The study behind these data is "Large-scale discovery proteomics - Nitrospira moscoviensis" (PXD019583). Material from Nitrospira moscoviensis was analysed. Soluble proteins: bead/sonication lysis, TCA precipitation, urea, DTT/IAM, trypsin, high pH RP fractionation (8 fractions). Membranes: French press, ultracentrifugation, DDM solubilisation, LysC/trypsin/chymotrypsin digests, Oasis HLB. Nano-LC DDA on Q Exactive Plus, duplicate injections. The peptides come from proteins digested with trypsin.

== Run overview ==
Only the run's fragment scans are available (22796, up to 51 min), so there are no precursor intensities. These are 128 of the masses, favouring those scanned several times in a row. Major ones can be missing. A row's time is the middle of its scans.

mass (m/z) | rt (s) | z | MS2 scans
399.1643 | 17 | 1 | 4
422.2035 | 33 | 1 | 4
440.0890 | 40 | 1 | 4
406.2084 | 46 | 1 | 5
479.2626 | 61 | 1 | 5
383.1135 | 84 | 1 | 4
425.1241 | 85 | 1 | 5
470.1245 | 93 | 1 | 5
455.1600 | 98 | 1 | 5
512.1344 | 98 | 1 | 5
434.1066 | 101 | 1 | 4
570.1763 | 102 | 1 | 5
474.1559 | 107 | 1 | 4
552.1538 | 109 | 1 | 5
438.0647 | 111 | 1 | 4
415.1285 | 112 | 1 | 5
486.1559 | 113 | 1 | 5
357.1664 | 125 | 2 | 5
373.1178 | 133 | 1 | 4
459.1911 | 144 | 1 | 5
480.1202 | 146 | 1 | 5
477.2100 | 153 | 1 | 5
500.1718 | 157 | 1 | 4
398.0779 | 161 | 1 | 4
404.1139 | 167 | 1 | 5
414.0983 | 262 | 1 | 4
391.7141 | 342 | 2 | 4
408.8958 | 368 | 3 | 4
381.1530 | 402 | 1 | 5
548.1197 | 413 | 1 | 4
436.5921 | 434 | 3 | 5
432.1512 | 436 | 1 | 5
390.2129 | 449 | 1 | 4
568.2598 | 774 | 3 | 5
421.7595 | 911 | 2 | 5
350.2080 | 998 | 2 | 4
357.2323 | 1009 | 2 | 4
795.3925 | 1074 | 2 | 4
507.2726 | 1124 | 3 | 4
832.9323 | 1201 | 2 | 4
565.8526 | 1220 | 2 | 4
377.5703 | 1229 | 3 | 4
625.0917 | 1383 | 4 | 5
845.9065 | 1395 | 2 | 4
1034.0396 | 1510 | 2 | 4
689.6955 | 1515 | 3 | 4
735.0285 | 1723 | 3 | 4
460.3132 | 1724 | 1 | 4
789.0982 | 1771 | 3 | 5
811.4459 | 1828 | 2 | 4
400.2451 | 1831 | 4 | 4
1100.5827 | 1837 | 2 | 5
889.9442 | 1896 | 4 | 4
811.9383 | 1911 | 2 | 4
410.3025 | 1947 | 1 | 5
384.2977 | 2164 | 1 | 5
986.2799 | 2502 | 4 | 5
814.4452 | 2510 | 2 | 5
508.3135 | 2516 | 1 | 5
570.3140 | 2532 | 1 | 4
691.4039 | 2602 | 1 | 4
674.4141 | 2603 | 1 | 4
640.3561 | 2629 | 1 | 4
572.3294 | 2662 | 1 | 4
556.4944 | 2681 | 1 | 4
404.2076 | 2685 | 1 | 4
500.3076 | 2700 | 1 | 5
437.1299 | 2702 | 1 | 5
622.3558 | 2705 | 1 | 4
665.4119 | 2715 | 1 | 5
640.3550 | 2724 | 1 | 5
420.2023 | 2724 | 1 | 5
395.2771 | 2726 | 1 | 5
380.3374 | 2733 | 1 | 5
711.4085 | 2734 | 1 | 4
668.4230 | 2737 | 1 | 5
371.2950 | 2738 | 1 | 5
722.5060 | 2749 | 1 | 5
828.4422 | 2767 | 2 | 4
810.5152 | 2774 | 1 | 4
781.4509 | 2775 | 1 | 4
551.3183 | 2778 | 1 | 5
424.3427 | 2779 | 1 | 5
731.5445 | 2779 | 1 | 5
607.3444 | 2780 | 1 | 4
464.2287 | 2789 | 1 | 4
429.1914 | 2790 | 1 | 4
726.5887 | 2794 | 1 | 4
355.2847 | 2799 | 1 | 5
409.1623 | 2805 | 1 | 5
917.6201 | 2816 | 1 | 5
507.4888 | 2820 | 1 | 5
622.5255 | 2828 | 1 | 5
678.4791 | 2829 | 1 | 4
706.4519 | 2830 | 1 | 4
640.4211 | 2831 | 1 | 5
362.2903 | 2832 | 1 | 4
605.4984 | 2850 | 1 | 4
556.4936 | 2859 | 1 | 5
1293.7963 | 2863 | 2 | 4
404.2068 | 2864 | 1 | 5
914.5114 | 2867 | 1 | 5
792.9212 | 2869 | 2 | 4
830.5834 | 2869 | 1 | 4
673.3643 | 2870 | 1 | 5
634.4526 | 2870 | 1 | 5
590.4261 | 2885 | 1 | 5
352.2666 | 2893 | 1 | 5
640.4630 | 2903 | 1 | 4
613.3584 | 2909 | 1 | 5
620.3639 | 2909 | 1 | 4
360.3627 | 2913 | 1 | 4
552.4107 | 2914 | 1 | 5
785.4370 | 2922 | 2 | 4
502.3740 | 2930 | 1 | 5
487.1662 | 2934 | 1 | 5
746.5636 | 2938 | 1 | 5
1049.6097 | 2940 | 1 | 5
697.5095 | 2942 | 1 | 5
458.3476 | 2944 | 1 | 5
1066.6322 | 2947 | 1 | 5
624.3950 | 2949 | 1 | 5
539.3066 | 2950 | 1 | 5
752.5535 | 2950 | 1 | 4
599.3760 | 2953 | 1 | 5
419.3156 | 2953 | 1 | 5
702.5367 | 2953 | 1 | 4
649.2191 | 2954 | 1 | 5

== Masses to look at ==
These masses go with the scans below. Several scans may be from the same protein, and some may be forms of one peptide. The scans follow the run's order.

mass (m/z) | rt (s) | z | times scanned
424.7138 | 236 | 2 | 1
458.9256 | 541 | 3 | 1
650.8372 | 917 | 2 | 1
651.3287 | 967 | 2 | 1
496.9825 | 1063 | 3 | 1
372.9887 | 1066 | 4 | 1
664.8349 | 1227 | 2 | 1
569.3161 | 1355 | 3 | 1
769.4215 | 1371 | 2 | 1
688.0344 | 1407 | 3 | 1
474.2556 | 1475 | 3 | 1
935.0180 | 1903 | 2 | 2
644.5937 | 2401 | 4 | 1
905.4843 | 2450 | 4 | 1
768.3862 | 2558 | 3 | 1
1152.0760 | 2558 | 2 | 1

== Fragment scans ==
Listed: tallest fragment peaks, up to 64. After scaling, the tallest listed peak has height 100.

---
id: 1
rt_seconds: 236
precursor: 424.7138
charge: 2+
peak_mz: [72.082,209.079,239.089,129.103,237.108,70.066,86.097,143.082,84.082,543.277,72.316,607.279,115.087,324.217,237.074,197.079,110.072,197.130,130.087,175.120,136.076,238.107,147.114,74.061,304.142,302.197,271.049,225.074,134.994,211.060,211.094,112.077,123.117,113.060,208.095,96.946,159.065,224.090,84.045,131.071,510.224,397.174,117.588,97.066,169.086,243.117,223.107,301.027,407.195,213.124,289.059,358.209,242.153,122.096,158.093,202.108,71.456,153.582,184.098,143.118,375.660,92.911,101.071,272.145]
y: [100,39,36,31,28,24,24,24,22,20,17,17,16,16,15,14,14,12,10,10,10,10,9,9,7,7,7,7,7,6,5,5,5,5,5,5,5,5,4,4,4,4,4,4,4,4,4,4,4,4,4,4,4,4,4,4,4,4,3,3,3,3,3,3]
Assignments:
147.114: y1
510.224: y4
607.279: y5
304.142: y5 2+
143.082: b2
242.153: b3
129.103: y1-H2O
130.087: y1-NH3
543.277: y5-CH4SO
272.145: y5-CH4SO 2+
115.087: a2
70.066: imm. P
72.082: imm. V
84.045: imm. E-H2O
84.082: imm. K-NH3
Interpretation: AAVPSM(+15.99)EK
Estimated confidence: strong, 95%
Other candidates: none

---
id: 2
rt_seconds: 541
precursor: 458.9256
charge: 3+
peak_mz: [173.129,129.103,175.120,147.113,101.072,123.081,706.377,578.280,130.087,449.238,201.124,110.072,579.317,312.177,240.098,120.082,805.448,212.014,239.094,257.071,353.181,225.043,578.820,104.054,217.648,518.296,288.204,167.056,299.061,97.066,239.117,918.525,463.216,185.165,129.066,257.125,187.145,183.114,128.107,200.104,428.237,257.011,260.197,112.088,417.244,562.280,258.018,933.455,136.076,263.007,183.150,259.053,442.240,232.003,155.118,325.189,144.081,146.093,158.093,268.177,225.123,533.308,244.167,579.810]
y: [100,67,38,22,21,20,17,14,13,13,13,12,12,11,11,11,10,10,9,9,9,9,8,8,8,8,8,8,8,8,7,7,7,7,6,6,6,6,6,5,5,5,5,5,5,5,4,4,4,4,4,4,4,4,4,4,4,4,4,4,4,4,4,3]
Assignments:
175.120: y1
312.177: y2
449.238: y3
225.123: y3 2+
578.280: y4
706.377: y5
805.448: y6
918.525: y7
201.124: b2
158.093: y1-NH3
578.820: y9-H2O 2+
579.317: y9-NH3 2+
183.114: b2-H2O
173.129: a2
101.072: imm. Q
110.072: imm. H
112.088: imm. R-NH3
Interpretation: TVQQLVKEHHR
Estimated confidence: very strong, 99%
Other candidates: none

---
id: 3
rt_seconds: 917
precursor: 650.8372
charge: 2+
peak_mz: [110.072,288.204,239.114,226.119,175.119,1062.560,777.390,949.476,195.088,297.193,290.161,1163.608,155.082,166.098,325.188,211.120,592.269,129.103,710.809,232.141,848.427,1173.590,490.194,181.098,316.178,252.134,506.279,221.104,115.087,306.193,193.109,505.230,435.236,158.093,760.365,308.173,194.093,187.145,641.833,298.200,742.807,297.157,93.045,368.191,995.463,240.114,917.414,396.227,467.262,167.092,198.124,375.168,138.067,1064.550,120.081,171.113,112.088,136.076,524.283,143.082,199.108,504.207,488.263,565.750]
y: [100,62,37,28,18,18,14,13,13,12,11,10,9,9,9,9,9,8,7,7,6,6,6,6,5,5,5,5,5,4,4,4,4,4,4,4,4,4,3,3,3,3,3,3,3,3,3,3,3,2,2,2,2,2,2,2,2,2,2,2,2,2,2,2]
Assignments:
175.119: y1
288.204: y2
777.390: y6
848.427: y7
949.476: y8
1062.560: y9
1163.608: y10
239.114: b2
524.283: b5
158.093: y1-NH3
760.365: y6-NH3
221.104: b2-H2O
435.236: b4-H2O
995.463: b9-H2O
211.120: a2
641.833: precursor-H2O 2+
375.168: int. PYN
490.194: int. PYND
110.072: imm. H
112.088: imm. R-NH3
136.076: imm. Y
Interpretation: HTLTAPYNDIR
Estimated confidence: very strong, 99%
Other candidates: none

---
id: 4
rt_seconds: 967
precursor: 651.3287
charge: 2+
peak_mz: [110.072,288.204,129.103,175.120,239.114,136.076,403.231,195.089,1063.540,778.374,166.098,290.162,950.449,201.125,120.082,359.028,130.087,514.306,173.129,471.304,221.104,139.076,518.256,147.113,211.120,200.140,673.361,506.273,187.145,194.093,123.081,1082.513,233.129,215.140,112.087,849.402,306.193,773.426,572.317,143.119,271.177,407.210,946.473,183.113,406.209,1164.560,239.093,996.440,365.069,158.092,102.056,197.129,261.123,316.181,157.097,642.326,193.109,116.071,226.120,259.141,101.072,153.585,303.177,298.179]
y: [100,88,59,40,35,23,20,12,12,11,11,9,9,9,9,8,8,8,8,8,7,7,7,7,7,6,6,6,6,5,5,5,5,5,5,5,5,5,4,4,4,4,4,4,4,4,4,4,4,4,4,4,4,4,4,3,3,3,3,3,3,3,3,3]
Relative to scan 3, the neutral mass is about 0.98 Da heavier. The peaks in common include scan 3's b2, y1 and y2. Shifted by that mass: that scan's y6 to 778.374, y7 to 849.402, y8 to 950.449, y9 to 1063.540.
Assignments:
175.120: y1
288.204: y2
403.231: y3
518.256: y4
778.374: y6
849.402: y7
950.449: y8
1063.540: y9
239.114: b2
158.092: y1-NH3
271.177: y2-NH3
221.104: b2-H2O
506.273: b5-H2O
996.440: b9-H2O
211.120: a2
642.326: precursor-H2O 2+
187.145: int. TL-CO
197.129: int. TL-H2O
215.140: int. TL
233.129: int. PY-CO
261.123: int. PY
110.072: imm. H
112.087: imm. R-NH3
136.076: imm. Y
Interpretation: HTLTAPYN(+0.98)DIR
Estimated confidence: very strong, 99%
Other candidates: none

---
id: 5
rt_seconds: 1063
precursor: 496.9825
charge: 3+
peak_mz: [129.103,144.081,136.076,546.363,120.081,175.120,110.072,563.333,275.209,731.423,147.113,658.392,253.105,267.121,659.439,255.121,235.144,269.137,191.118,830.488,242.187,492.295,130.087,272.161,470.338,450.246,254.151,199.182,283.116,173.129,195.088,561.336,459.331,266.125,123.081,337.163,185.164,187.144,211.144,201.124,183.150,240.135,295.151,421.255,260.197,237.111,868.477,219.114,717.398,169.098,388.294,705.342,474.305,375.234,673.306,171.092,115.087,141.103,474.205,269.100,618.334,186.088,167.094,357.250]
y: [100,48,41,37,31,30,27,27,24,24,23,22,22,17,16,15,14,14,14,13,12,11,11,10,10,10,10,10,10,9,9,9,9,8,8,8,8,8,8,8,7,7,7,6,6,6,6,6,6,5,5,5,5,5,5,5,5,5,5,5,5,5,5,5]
Assignments:
147.113: y1
275.209: y2
388.294: y3
459.331: y4
546.363: y5
421.255: b4
492.295: b5
563.333: b6
731.423: b8
830.488: b9
129.103: y1-H2O
130.087: y1-NH3
199.182: a2
240.135: int. AAP
254.151: int. ISA-H2O
266.125: int. GHA
272.161: int. ISA
337.163: int. GHAA
110.072: imm. H
Interpretation: ILGHAAPAVISAIKK
Estimated confidence: very strong, 99%
Other candidates: none

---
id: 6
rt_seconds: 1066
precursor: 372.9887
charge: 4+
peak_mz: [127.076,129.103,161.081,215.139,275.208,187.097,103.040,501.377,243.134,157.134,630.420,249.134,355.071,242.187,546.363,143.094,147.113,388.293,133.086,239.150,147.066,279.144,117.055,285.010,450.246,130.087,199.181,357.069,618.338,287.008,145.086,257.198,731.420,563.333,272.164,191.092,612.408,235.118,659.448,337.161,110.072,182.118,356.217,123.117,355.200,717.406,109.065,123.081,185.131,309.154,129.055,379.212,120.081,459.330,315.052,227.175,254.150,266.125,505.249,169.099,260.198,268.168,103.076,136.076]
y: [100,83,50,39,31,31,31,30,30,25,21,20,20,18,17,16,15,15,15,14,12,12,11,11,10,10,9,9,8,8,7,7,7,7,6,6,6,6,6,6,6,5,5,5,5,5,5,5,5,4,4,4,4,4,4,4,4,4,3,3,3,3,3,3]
The same neutral mass as scan 5, in a different charge state and at about the same time. The peaks in common include scan 5's b6, b8, y1, y2, y3, y4 and y5.
Assignments:
147.113: y1
275.208: y2
388.293: y3
459.330: y4
546.363: y5
659.448: y6
227.175: b2
563.333: b6
731.420: b8
129.103: y1-H2O
130.087: y1-NH3
257.198: y2-H2O
199.181: a2
110.072: imm. H
Interpretation: ILGHAAPAVISAIKK
Estimated confidence: strong, 90%
Other candidates: none

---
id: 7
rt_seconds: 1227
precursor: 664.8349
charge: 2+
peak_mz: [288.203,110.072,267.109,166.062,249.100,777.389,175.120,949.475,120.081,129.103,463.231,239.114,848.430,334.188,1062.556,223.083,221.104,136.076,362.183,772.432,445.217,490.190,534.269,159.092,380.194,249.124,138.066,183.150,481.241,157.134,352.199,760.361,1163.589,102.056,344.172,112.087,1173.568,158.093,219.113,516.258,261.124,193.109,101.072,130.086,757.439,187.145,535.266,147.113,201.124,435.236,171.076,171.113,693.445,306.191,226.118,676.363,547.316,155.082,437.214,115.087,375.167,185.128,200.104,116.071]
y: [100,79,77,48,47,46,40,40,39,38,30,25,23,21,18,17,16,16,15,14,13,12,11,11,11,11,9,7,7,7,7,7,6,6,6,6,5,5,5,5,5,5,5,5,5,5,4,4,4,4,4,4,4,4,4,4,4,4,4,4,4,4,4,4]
Relative to scan 3, the neutral mass is about 28.00 Da heavier. The peaks in common include scan 3's y1, y2, y6, y7, y8 and y9. Moved by the same mass: that scan's b2 to 267.109.
Assignments:
175.120: y1
288.203: y2
777.389: y6
848.430: y7
949.475: y8
1062.556: y9
166.062: b1
267.109: b2
380.194: b3
481.241: b4
158.093: y1-NH3
760.361: y6-NH3
249.100: b2-H2O
362.183: b3-H2O
463.231: b4-H2O
534.269: b5-H2O
138.066: a1
239.114: a2
352.199: a3
261.124: int. PY
375.167: int. PYN
490.190: int. PYND
110.072: imm. H
112.087: imm. R-NH3
136.076: imm. Y
Interpretation: (+27.99)-HTLTAPYNDIR
Estimated confidence: strong, 90%
Other candidates: none

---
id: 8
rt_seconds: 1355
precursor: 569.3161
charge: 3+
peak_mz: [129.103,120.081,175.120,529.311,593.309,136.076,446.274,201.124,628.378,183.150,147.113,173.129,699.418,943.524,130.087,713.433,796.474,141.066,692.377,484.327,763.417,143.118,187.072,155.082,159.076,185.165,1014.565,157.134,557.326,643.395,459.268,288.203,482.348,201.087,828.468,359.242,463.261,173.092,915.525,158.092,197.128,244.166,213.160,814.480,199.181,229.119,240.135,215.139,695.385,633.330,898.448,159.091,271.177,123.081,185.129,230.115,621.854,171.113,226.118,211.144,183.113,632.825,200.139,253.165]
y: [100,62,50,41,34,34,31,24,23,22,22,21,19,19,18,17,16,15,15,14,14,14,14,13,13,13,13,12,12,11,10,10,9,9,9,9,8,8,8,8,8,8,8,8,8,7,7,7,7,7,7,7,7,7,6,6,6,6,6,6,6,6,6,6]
Assignments:
175.120: y1
288.203: y2
359.242: y3
446.274: y4
593.309: y5
692.377: y6
763.417: y7
482.348: b4
713.433: b7
814.480: b8
943.524: b9
1014.565: b10
158.092: y1-NH3
271.177: y2-NH3
529.311: y5-CH4SO
628.378: y6-CH4SO
699.418: y7-CH4SO
253.165: b2-NH3
796.474: b8-H2O
463.261: b9-H2O 2+
915.525: a9
Interpretation: IRLVSSGTEAVM(+15.99)SAIR
Estimated confidence: very strong, 99%
Other candidates: none

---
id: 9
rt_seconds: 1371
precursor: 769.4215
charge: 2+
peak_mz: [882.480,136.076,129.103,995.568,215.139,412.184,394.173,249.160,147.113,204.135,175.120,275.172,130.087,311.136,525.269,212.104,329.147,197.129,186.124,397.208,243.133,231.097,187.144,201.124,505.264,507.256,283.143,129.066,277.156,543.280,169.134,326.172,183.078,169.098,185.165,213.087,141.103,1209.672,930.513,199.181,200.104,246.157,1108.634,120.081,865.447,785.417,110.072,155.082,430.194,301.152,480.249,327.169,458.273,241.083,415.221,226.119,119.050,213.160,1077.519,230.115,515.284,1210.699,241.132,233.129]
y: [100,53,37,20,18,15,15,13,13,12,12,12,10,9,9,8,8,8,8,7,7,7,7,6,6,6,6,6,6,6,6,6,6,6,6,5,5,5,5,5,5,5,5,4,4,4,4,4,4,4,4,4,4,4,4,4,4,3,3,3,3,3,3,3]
Assignments:
175.120: y1
458.273: y4
882.480: y9
995.568: y10
329.147: b3
430.194: b4
543.280: b5
865.447: y9-NH3
183.078: b2-H2O
311.136: b3-H2O
412.184: b4-H2O
525.269: b5-H2O
301.152: a3
515.284: a5
212.104: int. PGG
Interpretation: EAQTLIPGGVNSPVR
Estimated confidence: very strong, 99%
Other candidates: none

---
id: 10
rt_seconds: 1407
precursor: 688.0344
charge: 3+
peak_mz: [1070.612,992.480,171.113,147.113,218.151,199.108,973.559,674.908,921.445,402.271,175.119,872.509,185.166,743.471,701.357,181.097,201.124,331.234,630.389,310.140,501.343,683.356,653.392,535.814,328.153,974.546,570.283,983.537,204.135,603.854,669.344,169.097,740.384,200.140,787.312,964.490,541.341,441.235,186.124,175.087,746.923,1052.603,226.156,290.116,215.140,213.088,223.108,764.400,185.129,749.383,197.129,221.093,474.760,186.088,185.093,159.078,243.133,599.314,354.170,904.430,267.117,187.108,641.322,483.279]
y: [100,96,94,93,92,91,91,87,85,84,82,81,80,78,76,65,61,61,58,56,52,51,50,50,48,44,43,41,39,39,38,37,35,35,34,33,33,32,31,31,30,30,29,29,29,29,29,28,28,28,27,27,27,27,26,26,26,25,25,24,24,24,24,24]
Assignments:
147.113: y1
218.151: y2
331.234: y3
402.271: y4
501.343: y5
630.389: y6
743.471: y7
872.509: y8
973.559: y9
1070.612: y10
535.814: y10 2+
200.140: b2
701.357: b8
921.445: b10
992.480: b11
201.124: y2-NH3
1052.603: y10-H2O
683.356: b8-H2O
904.430: b10-NH3
964.490: a11
159.078: int. GT
169.097: int. AP
171.113: int. VA
181.097: int. PT-H2O
185.129: int. AL
186.088: int. GQ
199.108: int. PT
215.140: int. EL-CO
221.093: int. YG
243.133: int. EL
310.140: int. PTE-H2O
328.153: int. PTE
441.235: int. PTEL
570.283: int. PTELE
669.344: int. PTELEV
Interpretation: KAAGQGTSYGAPTELEVALAK
Estimated confidence: very strong, 99%
Other candidates: none

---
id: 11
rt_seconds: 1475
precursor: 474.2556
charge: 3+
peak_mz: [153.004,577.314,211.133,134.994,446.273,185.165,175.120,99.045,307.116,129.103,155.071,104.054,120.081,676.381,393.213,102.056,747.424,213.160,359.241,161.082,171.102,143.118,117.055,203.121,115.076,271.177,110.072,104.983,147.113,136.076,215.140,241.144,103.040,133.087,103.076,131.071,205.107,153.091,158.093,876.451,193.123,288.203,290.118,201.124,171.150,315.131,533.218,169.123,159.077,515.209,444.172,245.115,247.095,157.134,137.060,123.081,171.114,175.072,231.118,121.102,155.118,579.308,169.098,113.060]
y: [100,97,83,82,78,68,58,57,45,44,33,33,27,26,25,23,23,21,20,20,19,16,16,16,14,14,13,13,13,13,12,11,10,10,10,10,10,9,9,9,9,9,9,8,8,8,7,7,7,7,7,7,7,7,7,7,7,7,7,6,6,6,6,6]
Relative to scan 8, the neutral mass is about 285.18 Da lighter. Shared peaks include scan 8's y1, y2, y3 and y4.
Assignments:
175.120: y1
288.203: y2
359.241: y3
446.273: y4
577.314: y5
676.381: y6
747.424: y7
213.160: b2
158.093: y1-NH3
271.177: y2-NH3
185.165: a2
290.118: int. MSA
102.056: imm. E
104.054: imm. M
Interpretation: LVSSGTEAVMSAIR
Estimated confidence: very strong, 99%
Other candidates: none

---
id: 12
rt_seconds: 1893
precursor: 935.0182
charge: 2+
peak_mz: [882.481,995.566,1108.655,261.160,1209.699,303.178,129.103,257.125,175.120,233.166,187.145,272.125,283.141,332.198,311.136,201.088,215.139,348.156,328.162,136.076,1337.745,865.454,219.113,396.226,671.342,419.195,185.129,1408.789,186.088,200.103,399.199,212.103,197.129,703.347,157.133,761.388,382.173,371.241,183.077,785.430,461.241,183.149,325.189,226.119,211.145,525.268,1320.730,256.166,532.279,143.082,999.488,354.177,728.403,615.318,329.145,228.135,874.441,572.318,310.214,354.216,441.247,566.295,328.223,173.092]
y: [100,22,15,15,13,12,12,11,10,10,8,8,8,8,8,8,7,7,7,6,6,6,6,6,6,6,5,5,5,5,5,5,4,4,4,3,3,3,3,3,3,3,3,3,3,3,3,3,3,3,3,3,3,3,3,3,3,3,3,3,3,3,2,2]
Compared with scan 9, the neutral mass is about 331.19 Da heavier. The peaks in common include scan 9's y1, y9 and y10. Moved by the same mass: scan 9's b4 to 761.388 (b7 here).
Assignments:
175.120: y1
371.241: y3
572.318: y5
728.403: y7
785.430: y8
882.481: y9
995.566: y10
1108.655: y11
1209.699: y12
1337.745: y13
1408.789: y14
261.160: b2
332.198: b3
461.241: b4
532.279: b5
761.388: b7
354.216: y3-NH3
441.247: y4-NH3
865.454: y9-NH3
1320.730: y13-NH3
233.166: a2
173.092: int. AE-CO
183.077: int. AE-H2O
183.149: int. IP-CO
187.145: int. TL-CO
197.129: int. PV
200.103: int. AQ
201.088: int. AE
211.145: int. IP
212.103: int. PGG
215.139: int. TL
219.113: int. FA
272.125: int. AEA
310.214: int. TLI-H2O
311.136: int. EAQ-H2O
325.189: int. IPGG
328.162: int. GGVN
328.223: int. TLI
329.145: int. EAQ
348.156: int. FAE
419.195: int. FAEA
Interpretation: LFAEAQTLIPGGVNSPVR
Estimated confidence: very strong, 99%
Other candidates: none

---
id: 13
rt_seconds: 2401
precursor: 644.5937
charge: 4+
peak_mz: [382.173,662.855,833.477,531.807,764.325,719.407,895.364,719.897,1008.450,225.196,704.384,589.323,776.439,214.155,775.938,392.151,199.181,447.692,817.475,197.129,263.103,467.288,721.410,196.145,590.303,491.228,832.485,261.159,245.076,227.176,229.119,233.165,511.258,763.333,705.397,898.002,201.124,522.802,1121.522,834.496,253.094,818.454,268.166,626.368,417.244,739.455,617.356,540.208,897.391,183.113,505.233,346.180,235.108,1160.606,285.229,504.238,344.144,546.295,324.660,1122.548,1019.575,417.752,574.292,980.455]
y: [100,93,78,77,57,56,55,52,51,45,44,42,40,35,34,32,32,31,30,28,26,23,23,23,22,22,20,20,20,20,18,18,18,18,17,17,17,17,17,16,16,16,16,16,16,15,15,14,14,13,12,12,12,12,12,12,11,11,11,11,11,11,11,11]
Assignments:
721.410: y6
834.496: y7
417.752: y7 2+
467.288: y8 2+
531.807: y9 2+
589.323: y10 2+
662.855: y11 2+
719.407: y12 2+
775.938: y13 2+
832.485: y14 2+
898.002: y15 2+
617.356: y5-NH3
704.384: y6-NH3
817.475: y7-NH3
522.802: y9-H2O 2+
1160.606: y10-NH3
511.258: b5-H2O
324.660: b6-H2O 2+
763.333: b7-H2O
764.325: b7-NH3
382.173: b7-H2O 2+
895.364: b8-NH3
447.692: b8-H2O 2+
1008.450: b9-NH3
504.238: b9-H2O 2+
1121.522: b10-NH3
214.155: a2
183.113: int. IS-H2O
199.181: int. LL-CO
201.124: int. IS
227.176: int. LL
229.119: int. EV
233.165: int. IF-CO
235.108: int. FD-CO
245.076: int. DE
253.094: int. DH
261.159: int. IF
263.103: int. FD
344.144: int. DEV
505.233: int. IFDE
776.439: y13 2+ isotope
Interpretation: QLTADHDMLLIFDEVISGFRVR
Estimated confidence: strong, 90%
Other candidates: none

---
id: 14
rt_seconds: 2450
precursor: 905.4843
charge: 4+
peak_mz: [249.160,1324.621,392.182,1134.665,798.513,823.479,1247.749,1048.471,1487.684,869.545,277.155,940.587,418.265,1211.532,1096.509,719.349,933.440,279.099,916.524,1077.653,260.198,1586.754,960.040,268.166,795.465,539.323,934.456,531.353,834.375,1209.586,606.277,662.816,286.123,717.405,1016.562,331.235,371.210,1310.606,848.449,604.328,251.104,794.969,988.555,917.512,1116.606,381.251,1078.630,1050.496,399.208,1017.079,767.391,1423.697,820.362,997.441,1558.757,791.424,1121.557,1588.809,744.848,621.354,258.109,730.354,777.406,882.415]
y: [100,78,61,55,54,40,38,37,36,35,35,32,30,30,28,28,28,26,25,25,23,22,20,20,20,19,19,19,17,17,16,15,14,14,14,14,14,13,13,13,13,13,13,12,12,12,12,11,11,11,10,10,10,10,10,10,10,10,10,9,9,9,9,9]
Assignments:
260.198: y2
331.235: y3
418.265: y4
531.353: y5
798.513: y8
869.545: y9
940.587: y10
1077.653: y11
539.323: y11 2+
1134.665: y12
1247.749: y13
794.969: y16 2+
823.479: y17 2+
916.524: y18 2+
960.040: y19 2+
1016.562: y20 2+
277.155: b2
392.182: b3
606.277: b5
933.440: b8
1096.509: b9
1209.586: b10
1324.621: b11
662.816: b11 2+
1487.684: b12
1586.754: b13
249.160: a2
1558.757: a13
251.104: int. YD-CO
268.166: int. PAV
279.099: int. YD
286.123: int. GPM
381.251: int. PAVI
399.208: int. GPMI
795.465: y16 2+ isotope
Interpretation: LYDVDGNRYLDYVLSWGPMILGHAAPAVISAIK selected as M+1
Estimated confidence: very strong, 99%
Other candidates: none

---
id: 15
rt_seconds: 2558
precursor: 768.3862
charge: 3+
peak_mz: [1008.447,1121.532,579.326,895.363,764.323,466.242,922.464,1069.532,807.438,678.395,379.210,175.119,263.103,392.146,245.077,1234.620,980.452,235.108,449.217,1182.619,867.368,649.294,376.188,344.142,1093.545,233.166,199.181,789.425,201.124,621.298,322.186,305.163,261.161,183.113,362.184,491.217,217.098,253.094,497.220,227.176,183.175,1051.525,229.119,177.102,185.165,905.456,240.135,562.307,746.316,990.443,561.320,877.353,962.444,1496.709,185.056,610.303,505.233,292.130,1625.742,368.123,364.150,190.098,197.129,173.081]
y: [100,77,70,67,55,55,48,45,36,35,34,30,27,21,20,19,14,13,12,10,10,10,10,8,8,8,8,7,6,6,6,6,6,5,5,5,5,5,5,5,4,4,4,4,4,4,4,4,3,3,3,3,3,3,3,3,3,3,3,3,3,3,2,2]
Assignments:
175.119: y1
322.186: y2
379.210: y3
466.242: y4
579.326: y5
678.395: y6
807.438: y7
922.464: y8
1069.532: y9
1182.619: y10
649.294: b6
764.323: b7
895.363: b8
1008.447: b9
1121.532: b10
1234.620: b11
1496.709: b13
1625.742: b14
305.163: y2-NH3
362.184: y3-NH3
449.217: y4-NH3
561.320: y5-H2O
789.425: y7-H2O
1051.525: y9-H2O
746.316: b7-H2O
877.353: b8-H2O
990.443: b9-H2O
197.129: a2
621.298: a6
867.368: a8
980.452: a9
183.113: int. IS-H2O
199.181: int. LL-CO
201.124: int. IS
227.176: int. LL
229.119: int. EV
233.166: int. IF-CO
235.108: int. FD-CO
245.077: int. DE
253.094: int. DH
261.161: int. IF
263.103: int. FD
292.130: int. SGF
368.123: int. DHD
376.188: int. IFD
392.146: int. FDE
491.217: int. FDEV
497.220: int. HDML
505.233: int. IFDE
Interpretation: (-17.03)-QLTADHDMLLIFDEVISGFR
Estimated confidence: very strong, 99%
Other candidates: none

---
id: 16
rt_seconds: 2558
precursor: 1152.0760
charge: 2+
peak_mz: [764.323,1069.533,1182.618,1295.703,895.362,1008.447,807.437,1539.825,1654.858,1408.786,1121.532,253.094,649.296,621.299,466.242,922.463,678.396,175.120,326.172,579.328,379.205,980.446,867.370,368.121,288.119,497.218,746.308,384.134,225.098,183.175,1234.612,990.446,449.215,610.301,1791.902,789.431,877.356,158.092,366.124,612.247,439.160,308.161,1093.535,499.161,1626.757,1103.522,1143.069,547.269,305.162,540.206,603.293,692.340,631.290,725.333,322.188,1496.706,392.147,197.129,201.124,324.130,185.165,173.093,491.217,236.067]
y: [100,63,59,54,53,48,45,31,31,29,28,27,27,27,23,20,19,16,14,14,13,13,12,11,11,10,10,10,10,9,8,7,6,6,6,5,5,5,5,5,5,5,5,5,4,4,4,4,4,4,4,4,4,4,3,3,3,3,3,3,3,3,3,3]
Same neutral mass as scan 15, at another charge and at about the same time. Recurring here: that scan's y3, y4, y5, y6, y7, y8, y9 and y10.
Assignments:
175.120: y1
322.188: y2
379.205: y3
466.242: y4
579.328: y5
678.396: y6
807.437: y7
922.463: y8
1069.533: y9
1182.618: y10
1295.703: y11
1408.786: y12
1539.825: y13
1654.858: y14
1791.902: y15
326.172: b3
649.296: b6
764.323: b7
895.362: b8
1008.447: b9
1121.532: b10
1234.612: b11
1496.706: b13
158.092: y1-NH3
305.162: y2-NH3
449.215: y4-NH3
789.431: y7-H2O
308.161: b3-H2O
631.290: b6-H2O
746.308: b7-H2O
877.356: b8-H2O
1103.522: b10-H2O
197.129: a2
621.299: a6
867.370: a8
980.446: a9
1093.535: a10
1143.069: precursor-H2O 2+
173.093: int. TA
201.124: int. IS
225.098: int. DH-CO
253.094: int. DH
288.119: int. TAD
324.130: int. ADH
368.121: int. DHD
384.134: int. HDM
392.147: int. FDE
439.160: int. ADHD
491.217: int. FDEV
497.218: int. HDML
499.161: int. DHDM
Interpretation: (-17.03)-QLTADHDMLLIFDEVISGFR
Estimated confidence: very strong, 99%
Other candidates: none

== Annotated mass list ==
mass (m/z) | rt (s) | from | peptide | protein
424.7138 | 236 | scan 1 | AAVPSM(+15.99)EK | hemL
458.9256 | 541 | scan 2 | TVQQLVKEHHR | hemL
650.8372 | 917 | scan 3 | HTLTAPYNDIR | hemL
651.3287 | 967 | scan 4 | HTLTAPYN(+0.98)DIR | hemL
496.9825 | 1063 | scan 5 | ILGHAAPAVISAIKK | hemL
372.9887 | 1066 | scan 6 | ILGHAAPAVISAIKK | hemL
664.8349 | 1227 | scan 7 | (+27.99)-HTLTAPYNDIR | hemL
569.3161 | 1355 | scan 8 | IRLVSSGTEAVM(+15.99)SAIR | hemL
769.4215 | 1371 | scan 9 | EAQTLIPGGVNSPVR | hemL
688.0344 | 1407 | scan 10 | KAAGQGTSYGAPTELEVALAK | hemL
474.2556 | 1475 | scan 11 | LVSSGTEAVMSAIR | hemL
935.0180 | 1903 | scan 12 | LFAEAQTLIPGGVNSPVR | hemL
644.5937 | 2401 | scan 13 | QLTADHDMLLIFDEVISGFRVR | hemL
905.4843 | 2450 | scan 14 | LYDVDGNRYLDYVLSWGPMILGHAAPAVISAIK selected as M+1 | hemL
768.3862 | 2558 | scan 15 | (-17.03)-QLTADHDMLLIFDEVISGFR | hemL
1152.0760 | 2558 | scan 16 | (-17.03)-QLTADHDMLLIFDEVISGFR | hemL

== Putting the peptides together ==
- Scans 1, 2, 3, 4, 5, 6, 7, 8, 9, 10, 11, 12, 13, 14, 15 and 16: 12 peptides of Glutamate-1-semialdehyde 2,1-aminomutase (hemL, A0A0K2GJ57). These scans cover residues 9-26, 46-99, 103-126, 177-198 and 227-248 of its 427 residues.